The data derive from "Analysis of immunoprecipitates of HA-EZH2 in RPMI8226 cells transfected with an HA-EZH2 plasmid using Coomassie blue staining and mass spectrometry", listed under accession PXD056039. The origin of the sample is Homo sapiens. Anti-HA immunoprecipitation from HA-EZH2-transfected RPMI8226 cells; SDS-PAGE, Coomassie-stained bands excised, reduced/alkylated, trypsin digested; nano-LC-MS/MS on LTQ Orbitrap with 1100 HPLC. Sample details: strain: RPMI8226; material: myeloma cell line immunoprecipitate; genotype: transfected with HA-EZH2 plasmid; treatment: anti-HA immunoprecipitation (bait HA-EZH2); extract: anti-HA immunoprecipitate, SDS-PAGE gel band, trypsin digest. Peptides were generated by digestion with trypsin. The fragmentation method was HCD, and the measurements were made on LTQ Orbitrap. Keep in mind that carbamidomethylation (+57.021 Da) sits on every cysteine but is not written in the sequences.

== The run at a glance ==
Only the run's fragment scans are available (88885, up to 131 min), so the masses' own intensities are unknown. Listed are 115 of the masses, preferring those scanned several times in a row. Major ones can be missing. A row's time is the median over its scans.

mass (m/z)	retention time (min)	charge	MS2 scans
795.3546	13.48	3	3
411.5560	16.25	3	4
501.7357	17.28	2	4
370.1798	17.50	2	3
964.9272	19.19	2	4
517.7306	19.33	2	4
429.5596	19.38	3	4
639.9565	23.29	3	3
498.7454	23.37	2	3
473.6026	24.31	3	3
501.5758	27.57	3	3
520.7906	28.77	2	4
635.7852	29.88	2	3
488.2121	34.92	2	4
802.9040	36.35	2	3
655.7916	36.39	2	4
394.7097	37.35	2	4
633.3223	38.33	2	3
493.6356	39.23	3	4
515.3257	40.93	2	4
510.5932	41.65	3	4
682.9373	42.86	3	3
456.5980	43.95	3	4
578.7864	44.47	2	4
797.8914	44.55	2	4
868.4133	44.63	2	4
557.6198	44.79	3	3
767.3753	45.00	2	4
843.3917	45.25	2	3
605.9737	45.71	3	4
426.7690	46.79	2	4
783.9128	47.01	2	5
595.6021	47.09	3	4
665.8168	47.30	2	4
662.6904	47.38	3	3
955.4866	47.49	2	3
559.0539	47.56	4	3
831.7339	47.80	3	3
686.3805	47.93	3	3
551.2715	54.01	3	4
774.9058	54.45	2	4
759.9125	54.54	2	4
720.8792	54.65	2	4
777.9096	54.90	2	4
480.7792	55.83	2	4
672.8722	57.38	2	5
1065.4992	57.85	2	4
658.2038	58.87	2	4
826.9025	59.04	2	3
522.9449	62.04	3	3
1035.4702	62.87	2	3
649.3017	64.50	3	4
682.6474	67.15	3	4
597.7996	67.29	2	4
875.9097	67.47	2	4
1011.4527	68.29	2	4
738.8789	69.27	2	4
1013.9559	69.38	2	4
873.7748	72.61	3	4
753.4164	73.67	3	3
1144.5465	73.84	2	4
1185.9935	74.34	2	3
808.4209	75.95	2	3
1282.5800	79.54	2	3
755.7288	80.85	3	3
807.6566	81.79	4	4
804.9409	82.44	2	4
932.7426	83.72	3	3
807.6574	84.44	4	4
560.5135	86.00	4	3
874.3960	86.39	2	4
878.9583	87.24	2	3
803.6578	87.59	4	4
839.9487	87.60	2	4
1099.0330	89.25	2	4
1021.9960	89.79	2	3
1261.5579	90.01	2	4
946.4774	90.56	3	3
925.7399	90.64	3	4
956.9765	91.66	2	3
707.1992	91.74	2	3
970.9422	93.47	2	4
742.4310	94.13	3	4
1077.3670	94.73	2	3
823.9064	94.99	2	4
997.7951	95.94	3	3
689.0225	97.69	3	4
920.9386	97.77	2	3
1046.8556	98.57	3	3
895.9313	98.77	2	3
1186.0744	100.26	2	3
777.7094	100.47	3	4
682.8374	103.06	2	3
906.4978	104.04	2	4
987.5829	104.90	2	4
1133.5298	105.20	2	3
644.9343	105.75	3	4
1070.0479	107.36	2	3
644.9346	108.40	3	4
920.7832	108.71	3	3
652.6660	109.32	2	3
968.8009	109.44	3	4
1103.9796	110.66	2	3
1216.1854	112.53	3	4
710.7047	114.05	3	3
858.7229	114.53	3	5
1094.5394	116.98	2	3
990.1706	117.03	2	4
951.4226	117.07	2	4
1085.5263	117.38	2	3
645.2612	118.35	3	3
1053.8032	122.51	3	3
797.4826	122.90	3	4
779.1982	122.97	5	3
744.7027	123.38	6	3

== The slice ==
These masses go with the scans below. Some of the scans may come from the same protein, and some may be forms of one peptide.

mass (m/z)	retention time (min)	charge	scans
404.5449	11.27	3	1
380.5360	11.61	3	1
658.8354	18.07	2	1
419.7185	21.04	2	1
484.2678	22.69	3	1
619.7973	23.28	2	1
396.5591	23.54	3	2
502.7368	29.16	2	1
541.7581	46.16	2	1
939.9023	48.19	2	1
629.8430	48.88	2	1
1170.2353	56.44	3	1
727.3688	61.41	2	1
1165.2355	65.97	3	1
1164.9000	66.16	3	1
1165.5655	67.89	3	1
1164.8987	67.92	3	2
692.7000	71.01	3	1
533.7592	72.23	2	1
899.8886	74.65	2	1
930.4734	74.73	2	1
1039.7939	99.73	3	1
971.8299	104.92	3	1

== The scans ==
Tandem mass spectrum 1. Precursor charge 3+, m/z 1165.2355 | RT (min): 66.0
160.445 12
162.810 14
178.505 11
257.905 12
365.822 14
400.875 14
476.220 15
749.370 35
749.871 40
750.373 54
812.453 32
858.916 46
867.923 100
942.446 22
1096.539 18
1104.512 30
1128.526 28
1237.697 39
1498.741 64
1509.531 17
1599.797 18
Likeliest peptide: LQALKEEPQTVPEM[+15.9949]PGETPPLSPIDMESQER as its M+1 isotope
Probability: 50%
Other possibilities: LQALKEEPQTVPEMP[+15.9949]GETPPLSPIDMESQER as its M+1 isotope (5%); none of these (45%)
Protein: Transcription factor Jun (JUN, P05412), if the peptide is right
Fragment ions, assuming the first:
mz,ion
1498.741,y(13)
750.373,y(13)^2 iso1
749.871,y(13)^2
1237.697,b(11)
812.453,b(7)
1104.512,y(9)
1128.526,y(20)^2
1599.797,y(14)

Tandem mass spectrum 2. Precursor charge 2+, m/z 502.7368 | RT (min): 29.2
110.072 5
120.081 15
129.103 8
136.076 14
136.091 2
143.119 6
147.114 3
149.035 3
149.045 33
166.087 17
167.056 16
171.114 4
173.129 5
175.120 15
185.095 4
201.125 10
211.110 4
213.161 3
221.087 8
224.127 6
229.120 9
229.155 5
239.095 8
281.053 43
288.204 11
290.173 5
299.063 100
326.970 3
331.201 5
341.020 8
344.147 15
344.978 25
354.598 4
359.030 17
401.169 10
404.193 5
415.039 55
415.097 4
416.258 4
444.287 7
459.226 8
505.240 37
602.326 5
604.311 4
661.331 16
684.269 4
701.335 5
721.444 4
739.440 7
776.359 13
Likeliest peptide: [+27.9949]-SLDGVTNDR
Probability: 80%
Other possibilities: S[+27.9949]LDGVTNDR (5%)
Protein: 7-dehydrocholesterol reductase (DHCR7, Q9UBM7)
Fragment ions, assuming the first:
mz,ion
505.240,y(4)
661.331,y(6)
175.120,y(1)
344.147,b(3)
776.359,y(7)
201.125,a(2)
401.169,b(4)
229.120,b(2)
404.193,y(3)
604.311,y(5)
211.110,b(2)-H2O

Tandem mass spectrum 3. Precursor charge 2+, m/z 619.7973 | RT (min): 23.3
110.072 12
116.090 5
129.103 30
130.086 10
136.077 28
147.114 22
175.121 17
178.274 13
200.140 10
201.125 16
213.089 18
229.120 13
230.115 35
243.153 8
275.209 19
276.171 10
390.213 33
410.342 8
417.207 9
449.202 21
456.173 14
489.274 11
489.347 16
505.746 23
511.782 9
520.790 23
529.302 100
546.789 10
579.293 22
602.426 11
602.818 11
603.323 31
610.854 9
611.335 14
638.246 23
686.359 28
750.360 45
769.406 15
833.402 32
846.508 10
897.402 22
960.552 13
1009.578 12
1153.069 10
Likeliest peptide: LDLM[+15.9949]M[+15.9949]NVNTR
Probability: 99%
Protein: Hydroxysteroid dehydrogenase-like protein 2 (HSDL2, Q6YN16)
Fragment ions:
mz,ion
750.360,y(6)
390.213,y(3)
833.402,y(7)-CH4SO
603.323,y(5)
686.359,y(6)-CH4SO
505.746,y(8)^2
897.402,y(7)
449.202,y(7)^2
175.121,y(1)
201.125,a(2)
229.120,b(2)
489.274,y(4)
276.171,y(2)
417.207,y(7)-CH4SO^2

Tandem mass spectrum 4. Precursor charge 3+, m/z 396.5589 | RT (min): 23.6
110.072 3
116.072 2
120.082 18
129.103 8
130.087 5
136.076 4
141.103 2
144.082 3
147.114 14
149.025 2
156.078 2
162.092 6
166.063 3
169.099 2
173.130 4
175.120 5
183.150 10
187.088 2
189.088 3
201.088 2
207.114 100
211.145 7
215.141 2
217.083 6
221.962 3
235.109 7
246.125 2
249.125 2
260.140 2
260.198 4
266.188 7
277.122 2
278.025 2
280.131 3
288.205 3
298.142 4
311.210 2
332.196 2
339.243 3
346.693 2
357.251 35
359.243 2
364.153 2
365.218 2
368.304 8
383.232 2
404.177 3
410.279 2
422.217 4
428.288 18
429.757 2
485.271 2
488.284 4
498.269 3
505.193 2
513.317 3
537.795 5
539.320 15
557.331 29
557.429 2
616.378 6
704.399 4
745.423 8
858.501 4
Likeliest peptide: ISEIEKEIAR
Probability: 90%
Protein: Developmentally-regulated GTP-binding protein 2 (DRG2, P55039)
Fragment ions:
mz,ion
745.423,y(6)
616.378,y(5)
175.120,y(1)
537.795,y(9)^2
173.130,a(2)
488.284,y(4)
858.501,y(7)
359.243,y(3)
429.757,y(7)^2
485.271,y(8)-H2O^2

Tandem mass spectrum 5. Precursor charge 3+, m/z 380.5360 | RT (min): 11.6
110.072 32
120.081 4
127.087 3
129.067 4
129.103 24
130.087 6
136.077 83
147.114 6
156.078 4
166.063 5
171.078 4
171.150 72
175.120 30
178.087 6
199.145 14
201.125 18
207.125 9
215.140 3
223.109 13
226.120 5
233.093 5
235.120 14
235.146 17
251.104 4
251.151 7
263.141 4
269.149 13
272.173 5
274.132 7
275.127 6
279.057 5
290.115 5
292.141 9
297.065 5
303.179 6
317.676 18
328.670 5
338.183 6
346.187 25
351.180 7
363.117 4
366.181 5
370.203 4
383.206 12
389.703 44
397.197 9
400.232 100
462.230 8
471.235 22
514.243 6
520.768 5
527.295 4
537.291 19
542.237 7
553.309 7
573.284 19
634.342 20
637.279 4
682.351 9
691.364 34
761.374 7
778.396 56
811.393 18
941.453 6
Likeliest peptide: VVYSGPHPQR
Probability: 99%
Protein: Hyccin (HYCC1, Q9BYI3)
Fragment ions:
mz,ion
400.232,y(3)
136.077,imm(Y)
171.150,a(2)
778.396,y(7)
389.703,y(7)^2
691.364,y(6)
110.072,imm(H)
175.120,y(1)
346.187,y(6)^2
471.235,y(8)^2
634.342,y(5)
537.291,y(4)
317.676,y(5)^2
235.146,internal-VY-CO
199.145,b(2)
235.120,internal-PH
223.109,internal-YS-CO
269.149,y(4)^2
383.206,y(3)-NH3
207.125,internal-PH-CO
292.141,internal-GPH
462.230,y(8)-H2O^2
761.374,y(7)-NH3
303.179,y(2)
520.768,y(9)^2
226.120,internal-PQ
233.093,internal-YS-H2O
251.104,internal-YS
263.141,internal-VY

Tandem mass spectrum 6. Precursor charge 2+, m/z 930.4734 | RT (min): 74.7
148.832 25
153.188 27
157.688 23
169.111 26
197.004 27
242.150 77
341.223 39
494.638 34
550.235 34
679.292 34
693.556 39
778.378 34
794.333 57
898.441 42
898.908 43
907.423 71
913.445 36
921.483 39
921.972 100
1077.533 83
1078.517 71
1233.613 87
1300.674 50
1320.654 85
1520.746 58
Likeliest peptide: QLVAQSGVAVIDCSWAR
Probability: 98%
Protein: 18S rRNA aminocarboxypropyltransferase (TSR3, Q9UJK0)
Fragment ions:
mz,ion
921.972,precursor-NH3^2
1233.613,y(11)
1320.654,y(12)
1077.533,y(9)
242.150,b(2)
907.423,y(7)
794.333,y(6)
921.483,precursor-H2O^2
341.223,b(3)
679.292,y(5)

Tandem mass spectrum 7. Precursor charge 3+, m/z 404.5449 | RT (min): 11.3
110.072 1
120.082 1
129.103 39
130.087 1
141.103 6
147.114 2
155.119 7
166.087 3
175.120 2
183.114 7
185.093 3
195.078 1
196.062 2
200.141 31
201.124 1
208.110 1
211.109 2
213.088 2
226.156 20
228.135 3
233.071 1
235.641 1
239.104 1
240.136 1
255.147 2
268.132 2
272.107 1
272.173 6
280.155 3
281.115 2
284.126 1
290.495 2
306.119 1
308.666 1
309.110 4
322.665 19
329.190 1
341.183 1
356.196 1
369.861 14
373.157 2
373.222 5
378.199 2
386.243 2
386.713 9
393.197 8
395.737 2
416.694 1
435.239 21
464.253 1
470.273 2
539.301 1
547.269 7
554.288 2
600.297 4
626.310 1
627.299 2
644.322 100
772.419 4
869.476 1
Likeliest peptide: no reliable match

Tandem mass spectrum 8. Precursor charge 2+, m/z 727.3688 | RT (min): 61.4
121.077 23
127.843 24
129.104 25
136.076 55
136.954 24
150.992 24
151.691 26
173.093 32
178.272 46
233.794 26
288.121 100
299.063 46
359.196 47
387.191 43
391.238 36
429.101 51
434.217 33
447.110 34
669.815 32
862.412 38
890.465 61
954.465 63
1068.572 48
Likeliest peptide: TADVIIM[+15.9949]M[+15.9949]LDATK
Probability: 90%
Protein: Developmentally-regulated GTP-binding protein 2 (DRG2, P55039)
Fragment ions:
mz,ion
288.121,b(3)
954.465,y(8)
890.465,y(8)-CH4SO
359.196,a(4)
387.191,b(4)
434.217,y(4)
173.093,b(2)
129.104,y(1)-H2O

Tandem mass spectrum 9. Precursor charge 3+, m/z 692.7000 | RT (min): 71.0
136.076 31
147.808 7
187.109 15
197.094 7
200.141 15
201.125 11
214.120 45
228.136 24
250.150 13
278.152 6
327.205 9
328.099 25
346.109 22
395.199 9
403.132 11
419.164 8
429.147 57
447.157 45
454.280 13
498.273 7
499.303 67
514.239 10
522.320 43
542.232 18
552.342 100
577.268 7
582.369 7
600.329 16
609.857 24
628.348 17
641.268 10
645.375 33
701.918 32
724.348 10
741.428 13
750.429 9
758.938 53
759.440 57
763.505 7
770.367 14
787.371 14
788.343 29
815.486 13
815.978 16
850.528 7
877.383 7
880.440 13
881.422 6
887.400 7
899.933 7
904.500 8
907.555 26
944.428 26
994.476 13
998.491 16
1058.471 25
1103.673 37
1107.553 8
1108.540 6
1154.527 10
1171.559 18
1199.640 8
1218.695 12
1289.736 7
Likeliest peptide: [-17.0265]-QSM[+15.9949]TLNLADPVGSLKPHLR
Probability: 99%
Protein: Transcription factor Jun (JUN, P05412)
Fragment ions:
mz,ion
552.342,y(10)^2
759.440,y(14)^2 iso1
429.147,b(4)-H2O
758.938,y(14)^2
447.157,b(4)
522.320,y(4)
1103.673,y(10)
645.375,y(12)^2
701.918,y(13)^2
907.555,y(8)
328.099,b(3)-H2O
609.857,y(11)^2
228.136,internal-LN
346.109,b(3)
542.232,b(5)-H2O
200.141,internal-LN-CO
787.371,b(7)
454.280,y(8)^2
815.486,y(15)^2
1218.695,y(11)
201.125,internal-SL
750.429,y(14)-NH3^2
419.164,a(4)
850.528,y(7)
582.369,internal-PVGSLK
1289.736,y(12)
763.505,y(6)
Probable second peptide in the scan: DVGPTPM[+15.9949]YPPTYLEPGIGR, 3+, precursor 692.68. Ions: y(5) 499.303, y(6) 628.348, y(7) 741.428, b(8) 877.383, y(8) 904.500

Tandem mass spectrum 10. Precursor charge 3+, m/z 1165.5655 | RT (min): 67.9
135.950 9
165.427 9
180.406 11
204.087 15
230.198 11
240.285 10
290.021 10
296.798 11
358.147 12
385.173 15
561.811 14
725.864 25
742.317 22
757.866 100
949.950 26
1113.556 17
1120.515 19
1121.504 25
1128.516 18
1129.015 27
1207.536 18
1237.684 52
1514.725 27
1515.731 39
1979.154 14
Likeliest peptide: LQALKEEPQTVPEMPGETPPLSPIDM[+15.9949]ESQER as its M+2 isotope
Probability: 60%
Other possibilities: none of these (40%)
Protein: Transcription factor Jun (JUN, P05412), if the peptide is right
Fragment ions:
mz,ion
757.866,y(13)^2
1237.684,b(11)
1515.731,y(13) iso1
1514.725,y(13)
1129.015,y(20)^2 iso1
949.950,y(17)^2
725.864,y(13)-CH4SO^2
1207.536,y(10)
1128.516,y(20)^2
385.173,internal-PGET
358.147,internal-PEM

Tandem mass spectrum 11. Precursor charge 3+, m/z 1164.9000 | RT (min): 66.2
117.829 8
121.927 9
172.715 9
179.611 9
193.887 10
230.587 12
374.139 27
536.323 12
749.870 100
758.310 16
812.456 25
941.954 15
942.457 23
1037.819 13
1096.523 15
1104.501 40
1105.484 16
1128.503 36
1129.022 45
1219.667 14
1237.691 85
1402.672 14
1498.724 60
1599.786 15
Likeliest peptide: LQALKEEPQTVPEM[+15.9949]PGETPPLSPIDMESQER
Probability: 60%
Other possibilities: none of these (40%)
Protein: Transcription factor Jun (JUN, P05412), if the peptide is right
Fragment ions:
mz,ion
749.870,y(13)^2
1237.691,b(11)
1498.724,y(13)
1104.501,y(9)
1128.503,y(20)^2
374.139,internal-PEM[+15.9949]
812.456,b(7)
942.457,y(17)^2 iso1
1096.523,y(20)-CH4SO^2
1599.786,y(14)
941.954,y(17)^2
1219.667,b(11)-H2O

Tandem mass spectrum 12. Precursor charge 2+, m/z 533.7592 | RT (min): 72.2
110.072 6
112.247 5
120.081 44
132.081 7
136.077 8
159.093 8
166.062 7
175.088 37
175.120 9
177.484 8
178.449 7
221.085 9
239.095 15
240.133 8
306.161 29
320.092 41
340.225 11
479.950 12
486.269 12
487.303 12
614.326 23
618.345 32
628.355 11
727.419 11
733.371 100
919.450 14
Likeliest peptide: FWDMAQLR
Probability: 99%
Protein: WD repeat-containing protein 55 (WDR55, Q9H6Y2)
Fragment ions:
mz,ion
733.371,y(6)
120.081,imm(F)
618.345,y(5)
306.161,a(2)
919.450,y(7)
487.303,y(4)
175.120,y(1)
159.093,imm(W)

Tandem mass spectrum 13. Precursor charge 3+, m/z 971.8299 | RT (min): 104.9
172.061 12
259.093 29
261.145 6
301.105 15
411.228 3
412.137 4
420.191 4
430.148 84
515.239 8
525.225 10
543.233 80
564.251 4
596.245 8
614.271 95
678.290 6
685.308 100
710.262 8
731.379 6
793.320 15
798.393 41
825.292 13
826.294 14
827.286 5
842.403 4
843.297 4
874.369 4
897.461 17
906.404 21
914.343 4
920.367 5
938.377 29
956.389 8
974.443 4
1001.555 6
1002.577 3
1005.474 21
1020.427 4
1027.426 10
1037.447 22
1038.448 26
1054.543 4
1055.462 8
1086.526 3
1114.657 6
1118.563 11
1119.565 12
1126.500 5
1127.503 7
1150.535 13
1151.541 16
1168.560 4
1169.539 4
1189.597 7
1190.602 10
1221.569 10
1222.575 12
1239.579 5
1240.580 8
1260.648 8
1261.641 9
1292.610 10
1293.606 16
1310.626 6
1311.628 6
Likeliest peptide: none found

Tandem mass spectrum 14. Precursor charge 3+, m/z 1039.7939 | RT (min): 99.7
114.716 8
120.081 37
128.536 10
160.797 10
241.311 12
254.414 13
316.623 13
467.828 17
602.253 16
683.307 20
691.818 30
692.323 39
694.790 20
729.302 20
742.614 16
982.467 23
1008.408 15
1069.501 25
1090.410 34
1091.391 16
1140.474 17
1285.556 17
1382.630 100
Likeliest peptide: M[+15.9949]ETTFYDDALNASFLPSESGPYGYSNPK
Probability: 60%
Other possibilities: none of these (40%)
Protein: Transcription factor Jun (JUN, P05412), if the peptide is right
Fragment ions:
mz,ion
1382.630,y(13)
692.323,y(13)^2 iso1
120.081,imm(F)
1090.410,b(9)
691.818,y(13)^2
1069.501,y(10)
982.467,y(9)
683.307,y(13)-NH3^2

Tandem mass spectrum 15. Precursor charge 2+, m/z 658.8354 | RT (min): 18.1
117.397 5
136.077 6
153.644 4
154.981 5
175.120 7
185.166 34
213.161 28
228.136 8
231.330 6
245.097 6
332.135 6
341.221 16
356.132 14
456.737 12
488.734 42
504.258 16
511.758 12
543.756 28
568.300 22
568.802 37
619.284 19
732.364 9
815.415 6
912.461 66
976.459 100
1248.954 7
Likeliest peptide: IVQPM[+15.9949]IDQSNR
Probability: 99%
Protein: Homeobox protein Meis1 (MEIS1, O00470) (or a close relative)
Fragment ions:
mz,ion
976.459,y(8)
912.461,y(8)-CH4SO
488.734,y(8)^2
185.166,a(2)
213.161,b(2)
543.756,y(9)-H2O^2
619.284,y(5)
504.258,y(4)
341.221,b(3)
456.737,y(8)-CH4SO^2
732.364,y(6)
228.136,internal-VQ
175.120,y(1)
245.097,internal-PM[+15.9949]

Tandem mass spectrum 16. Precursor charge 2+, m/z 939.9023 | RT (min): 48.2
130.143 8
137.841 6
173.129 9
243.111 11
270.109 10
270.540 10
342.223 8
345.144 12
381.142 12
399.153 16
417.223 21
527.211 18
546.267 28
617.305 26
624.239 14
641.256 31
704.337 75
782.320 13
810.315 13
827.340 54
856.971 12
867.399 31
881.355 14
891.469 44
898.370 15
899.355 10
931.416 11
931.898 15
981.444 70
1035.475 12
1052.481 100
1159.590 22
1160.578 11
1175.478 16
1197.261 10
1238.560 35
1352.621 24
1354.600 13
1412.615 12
Likeliest peptide: [-17.0265]-QASEQNWANYSAEQNR
Probability: 99%
Protein: Gap junction alpha-1 protein (GJA1, P17302)
Fragment ions:
mz,ion
1052.481,y(9)
704.337,y(6)
981.444,y(8)
827.340,b(7)
1238.560,y(10)
641.256,b(6)
867.399,y(7)
546.267,y(4)
617.305,y(5)
417.223,y(3)
527.211,b(5)
1175.478,b(10)
399.153,b(4)
898.370,b(8)
881.355,b(8)-NH3
810.315,b(7)-NH3
381.142,b(4)-H2O
345.144,internal-SEQ
243.111,internal-QN
270.109,b(3)

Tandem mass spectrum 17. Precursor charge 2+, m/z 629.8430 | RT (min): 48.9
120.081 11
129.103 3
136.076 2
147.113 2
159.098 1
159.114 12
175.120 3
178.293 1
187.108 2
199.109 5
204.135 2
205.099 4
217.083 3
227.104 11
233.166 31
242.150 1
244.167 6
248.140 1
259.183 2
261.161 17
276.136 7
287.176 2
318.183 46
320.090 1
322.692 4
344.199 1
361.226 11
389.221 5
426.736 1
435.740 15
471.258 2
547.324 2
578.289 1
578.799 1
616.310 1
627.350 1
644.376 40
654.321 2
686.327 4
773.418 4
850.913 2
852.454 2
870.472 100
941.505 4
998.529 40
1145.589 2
Likeliest peptide: LFGAPEPSTIAR
Probability: 99%
Protein: La-related protein 1 (LARP1, Q6PKG0)
Fragment ions:
mz,ion
870.472,y(8)
318.183,b(3)
644.376,y(6)
998.529,y(10)
233.166,a(2)
261.161,b(2)
435.740,y(8)^2
120.081,imm(F)
361.226,a(4)
227.104,internal-PE
276.136,internal-FGA
199.109,internal-PE-CO
389.221,b(4)
322.692,y(6)^2
773.418,y(7)
205.099,internal-FG
941.505,y(9)
175.120,y(1)
852.454,y(8)-H2O
471.258,y(9)^2
547.324,y(5)
627.350,y(6)-NH3
426.736,y(8)-H2O^2

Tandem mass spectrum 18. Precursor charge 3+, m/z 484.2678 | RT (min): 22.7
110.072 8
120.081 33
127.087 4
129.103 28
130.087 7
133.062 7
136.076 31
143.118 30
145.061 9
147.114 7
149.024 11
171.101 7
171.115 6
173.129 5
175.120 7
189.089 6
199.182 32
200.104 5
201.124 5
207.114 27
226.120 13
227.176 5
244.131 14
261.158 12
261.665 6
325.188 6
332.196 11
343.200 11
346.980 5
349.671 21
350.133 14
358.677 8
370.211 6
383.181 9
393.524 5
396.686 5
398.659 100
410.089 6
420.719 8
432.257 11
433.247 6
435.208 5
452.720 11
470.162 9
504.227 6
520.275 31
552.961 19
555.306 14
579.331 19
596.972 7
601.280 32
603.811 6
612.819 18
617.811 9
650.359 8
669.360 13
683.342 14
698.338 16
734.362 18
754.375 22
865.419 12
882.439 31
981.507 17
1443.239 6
Likeliest peptide: LLDKVQAYSTAGGK
Probability: 99%
Protein: Gap junction alpha-1 protein (GJA1, P17302)
Fragment ions:
mz,ion
199.182,a(2)
136.076,imm(Y)
882.439,y(9)
520.275,y(6)
129.103,y(1)-H2O
754.375,y(8)
612.819,y(12)^2
981.507,y(10)
683.342,y(7)
555.306,y(11)^2
244.131,y(3)-NH3
669.360,y(13)^2
865.419,y(9)-NH3
261.158,y(3)
343.200,internal-DKV
332.196,y(4)
147.114,y(1)
130.087,y(1)-NH3
603.811,y(12)-H2O^2
433.247,y(5)
227.176,b(2)

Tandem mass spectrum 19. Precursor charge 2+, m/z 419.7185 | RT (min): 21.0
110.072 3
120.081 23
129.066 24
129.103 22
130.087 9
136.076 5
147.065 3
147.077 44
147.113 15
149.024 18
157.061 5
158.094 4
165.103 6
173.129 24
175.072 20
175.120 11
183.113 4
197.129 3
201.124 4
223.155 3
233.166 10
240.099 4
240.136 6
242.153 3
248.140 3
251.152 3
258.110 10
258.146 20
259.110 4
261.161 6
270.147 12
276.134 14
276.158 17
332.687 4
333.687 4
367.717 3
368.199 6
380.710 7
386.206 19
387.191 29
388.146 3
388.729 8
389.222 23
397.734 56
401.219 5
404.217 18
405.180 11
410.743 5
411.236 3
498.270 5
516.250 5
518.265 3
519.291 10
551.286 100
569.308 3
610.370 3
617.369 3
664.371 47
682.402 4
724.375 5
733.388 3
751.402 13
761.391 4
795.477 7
Likeliest peptide: SSLFQEK
Probability: 99%
Protein: Egl nine homolog 1 (EGLN1, Q9GZT9)
Fragment ions:
mz,ion
551.286,y(4)
664.371,y(5)
147.077,a(2)
387.191,y(3)-NH3
173.129,internal-SL-CO
120.081,imm(F)
389.222,internal-LFQ
129.103,y(1)-H2O
258.146,y(2)-H2O
175.072,b(2)
386.206,y(3)-H2O
404.217,y(3)
276.158,y(2)
147.113,y(1)
276.134,internal-FQ
751.402,y(6)
270.147,b(3)-H2O
405.180,internal-FQE
258.110,internal-QE
233.166,internal-LF-CO
130.087,y(1)-NH3
261.161,internal-LF
157.061,b(2)-H2O
183.113,internal-SL-H2O
201.124,internal-SL
240.099,internal-QE-H2O
332.687,y(5)^2
733.388,y(6)-H2O
518.265,internal-LFQE
248.140,internal-FQ-CO

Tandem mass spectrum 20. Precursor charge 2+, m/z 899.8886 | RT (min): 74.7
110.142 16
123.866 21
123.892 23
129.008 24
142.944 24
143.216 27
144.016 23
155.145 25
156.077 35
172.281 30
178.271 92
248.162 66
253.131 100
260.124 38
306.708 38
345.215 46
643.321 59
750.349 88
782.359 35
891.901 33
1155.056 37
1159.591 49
Likeliest peptide: unidentified

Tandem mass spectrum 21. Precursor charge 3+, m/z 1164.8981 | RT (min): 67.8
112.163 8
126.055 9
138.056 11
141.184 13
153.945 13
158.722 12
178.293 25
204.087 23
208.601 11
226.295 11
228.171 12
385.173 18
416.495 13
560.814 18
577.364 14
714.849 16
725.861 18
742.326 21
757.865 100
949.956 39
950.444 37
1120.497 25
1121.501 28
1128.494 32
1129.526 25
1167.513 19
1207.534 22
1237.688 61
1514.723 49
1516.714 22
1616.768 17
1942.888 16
Likeliest peptide: LQALKEEPQTVPEMPGETPPLSPIDM[+15.9949]ESQER
Probability: 60%
Other possibilities: none of these (40%)
Protein: Transcription factor Jun (JUN, P05412), if the peptide is right
Fragment ions:
mz,ion
757.865,y(13)^2
1237.688,b(11)
1514.723,y(13)
949.956,y(17)^2
1121.501,y(9) iso1
1120.497,y(9)
1207.534,y(10)
385.173,internal-PGET
560.814,b(10)-H2O^2

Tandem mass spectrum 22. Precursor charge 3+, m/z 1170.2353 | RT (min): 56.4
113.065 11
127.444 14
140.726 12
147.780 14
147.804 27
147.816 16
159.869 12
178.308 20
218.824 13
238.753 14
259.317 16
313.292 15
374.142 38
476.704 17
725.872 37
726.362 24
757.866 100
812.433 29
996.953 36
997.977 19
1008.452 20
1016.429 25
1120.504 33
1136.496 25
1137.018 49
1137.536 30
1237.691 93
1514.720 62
Likeliest peptide: LQALKEEPQTVPEM[+15.9949]PGETPPLSPIDM[+15.9949]ESQER
Probability: 35%
Other possibilities: none of these (65%)
Protein: Transcription factor Jun (JUN, P05412), if the peptide is right
Fragment ions:
mz,ion
757.866,y(13)^2
1237.691,b(11)
1514.720,y(13)
374.142,internal-PEM[+15.9949]
1120.504,y(9)
1136.496,y(20)^2
997.977,b(18)^2

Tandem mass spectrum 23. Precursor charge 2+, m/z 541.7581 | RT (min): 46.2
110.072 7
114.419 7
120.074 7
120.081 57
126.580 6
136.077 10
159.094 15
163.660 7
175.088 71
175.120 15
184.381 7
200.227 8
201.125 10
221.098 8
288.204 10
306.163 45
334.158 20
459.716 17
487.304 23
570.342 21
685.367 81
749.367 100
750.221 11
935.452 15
Against scan 12, the neutral mass is about 16.00 Da heavier. Shared peaks include scan 12's y(1) and y(4). Shifted by that mass: that scan's y(6) to 749.367, y(7) to 935.452.
Likeliest peptide: FWDM[+15.9949]AQLR
Probability: 99%
Protein: WD repeat-containing protein 55 (WDR55, Q9H6Y2)
Fragment ions:
mz,ion
749.367,y(6)
685.367,y(6)-CH4SO
120.081,imm(F)
306.163,a(2)
487.304,y(4)
570.342,y(5)-CH4SO
334.158,b(2)
459.716,y(7)-NH3^2
935.452,y(7)
175.120,y(1)
159.094,imm(W)
288.204,y(2)

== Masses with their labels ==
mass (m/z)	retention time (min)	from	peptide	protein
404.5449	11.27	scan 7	no label	-
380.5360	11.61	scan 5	VVYSGPHPQR	HYCC1
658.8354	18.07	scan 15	IVQPM[+15.9949]IDQSNR	MEIS1 (or a close relative)
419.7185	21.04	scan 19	SSLFQEK	EGLN1
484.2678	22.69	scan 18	LLDKVQAYSTAGGK	GJA1
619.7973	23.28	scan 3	LDLM[+15.9949]M[+15.9949]NVNTR	HSDL2
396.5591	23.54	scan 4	ISEIEKEIAR	DRG2
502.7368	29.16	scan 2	[+27.9949]-SLDGVTNDR (site uncertain)	DHCR7
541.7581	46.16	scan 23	FWDM[+15.9949]AQLR	WDR55
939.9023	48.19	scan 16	[-17.0265]-QASEQNWANYSAEQNR	GJA1
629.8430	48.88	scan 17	LFGAPEPSTIAR	LARP1
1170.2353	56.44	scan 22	LQALKEEPQTVPEM[+15.9949]PGETPPLSPIDM[+15.9949]ESQER (only a guess)	JUN, if the peptide is right
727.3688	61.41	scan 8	TADVIIM[+15.9949]M[+15.9949]LDATK	DRG2
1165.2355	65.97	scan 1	LQALKEEPQTVPEM[+15.9949]PGETPPLSPIDMESQER as its M+1 isotope (uncertain)	JUN, if the peptide is right
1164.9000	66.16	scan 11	LQALKEEPQTVPEM[+15.9949]PGETPPLSPIDMESQER (uncertain)	JUN, if the peptide is right
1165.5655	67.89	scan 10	LQALKEEPQTVPEMPGETPPLSPIDM[+15.9949]ESQER as its M+2 isotope (uncertain)	JUN, if the peptide is right
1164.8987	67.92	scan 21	LQALKEEPQTVPEMPGETPPLSPIDM[+15.9949]ESQER (uncertain)	JUN, if the peptide is right
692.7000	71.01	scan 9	[-17.0265]-QSM[+15.9949]TLNLADPVGSLKPHLR	JUN
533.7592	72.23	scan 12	FWDMAQLR	WDR55
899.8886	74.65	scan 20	no label	-
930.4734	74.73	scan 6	QLVAQSGVAVIDCSWAR	TSR3
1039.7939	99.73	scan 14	M[+15.9949]ETTFYDDALNASFLPSESGPYGYSNPK (uncertain)	JUN, if the peptide is right
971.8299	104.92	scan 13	no label	-

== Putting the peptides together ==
- Scans 4 and 8: 2 peptides of Developmentally-regulated GTP-binding protein 2 (DRG2, P55039). These scans cover residues 7-16 and 139-151 of its 364 residues.
- Scans 16 and 18: 2 peptides of Gap junction alpha-1 protein (GJA1, P17302). These scans cover residues 10-23 and 304-319 of its 382 residues.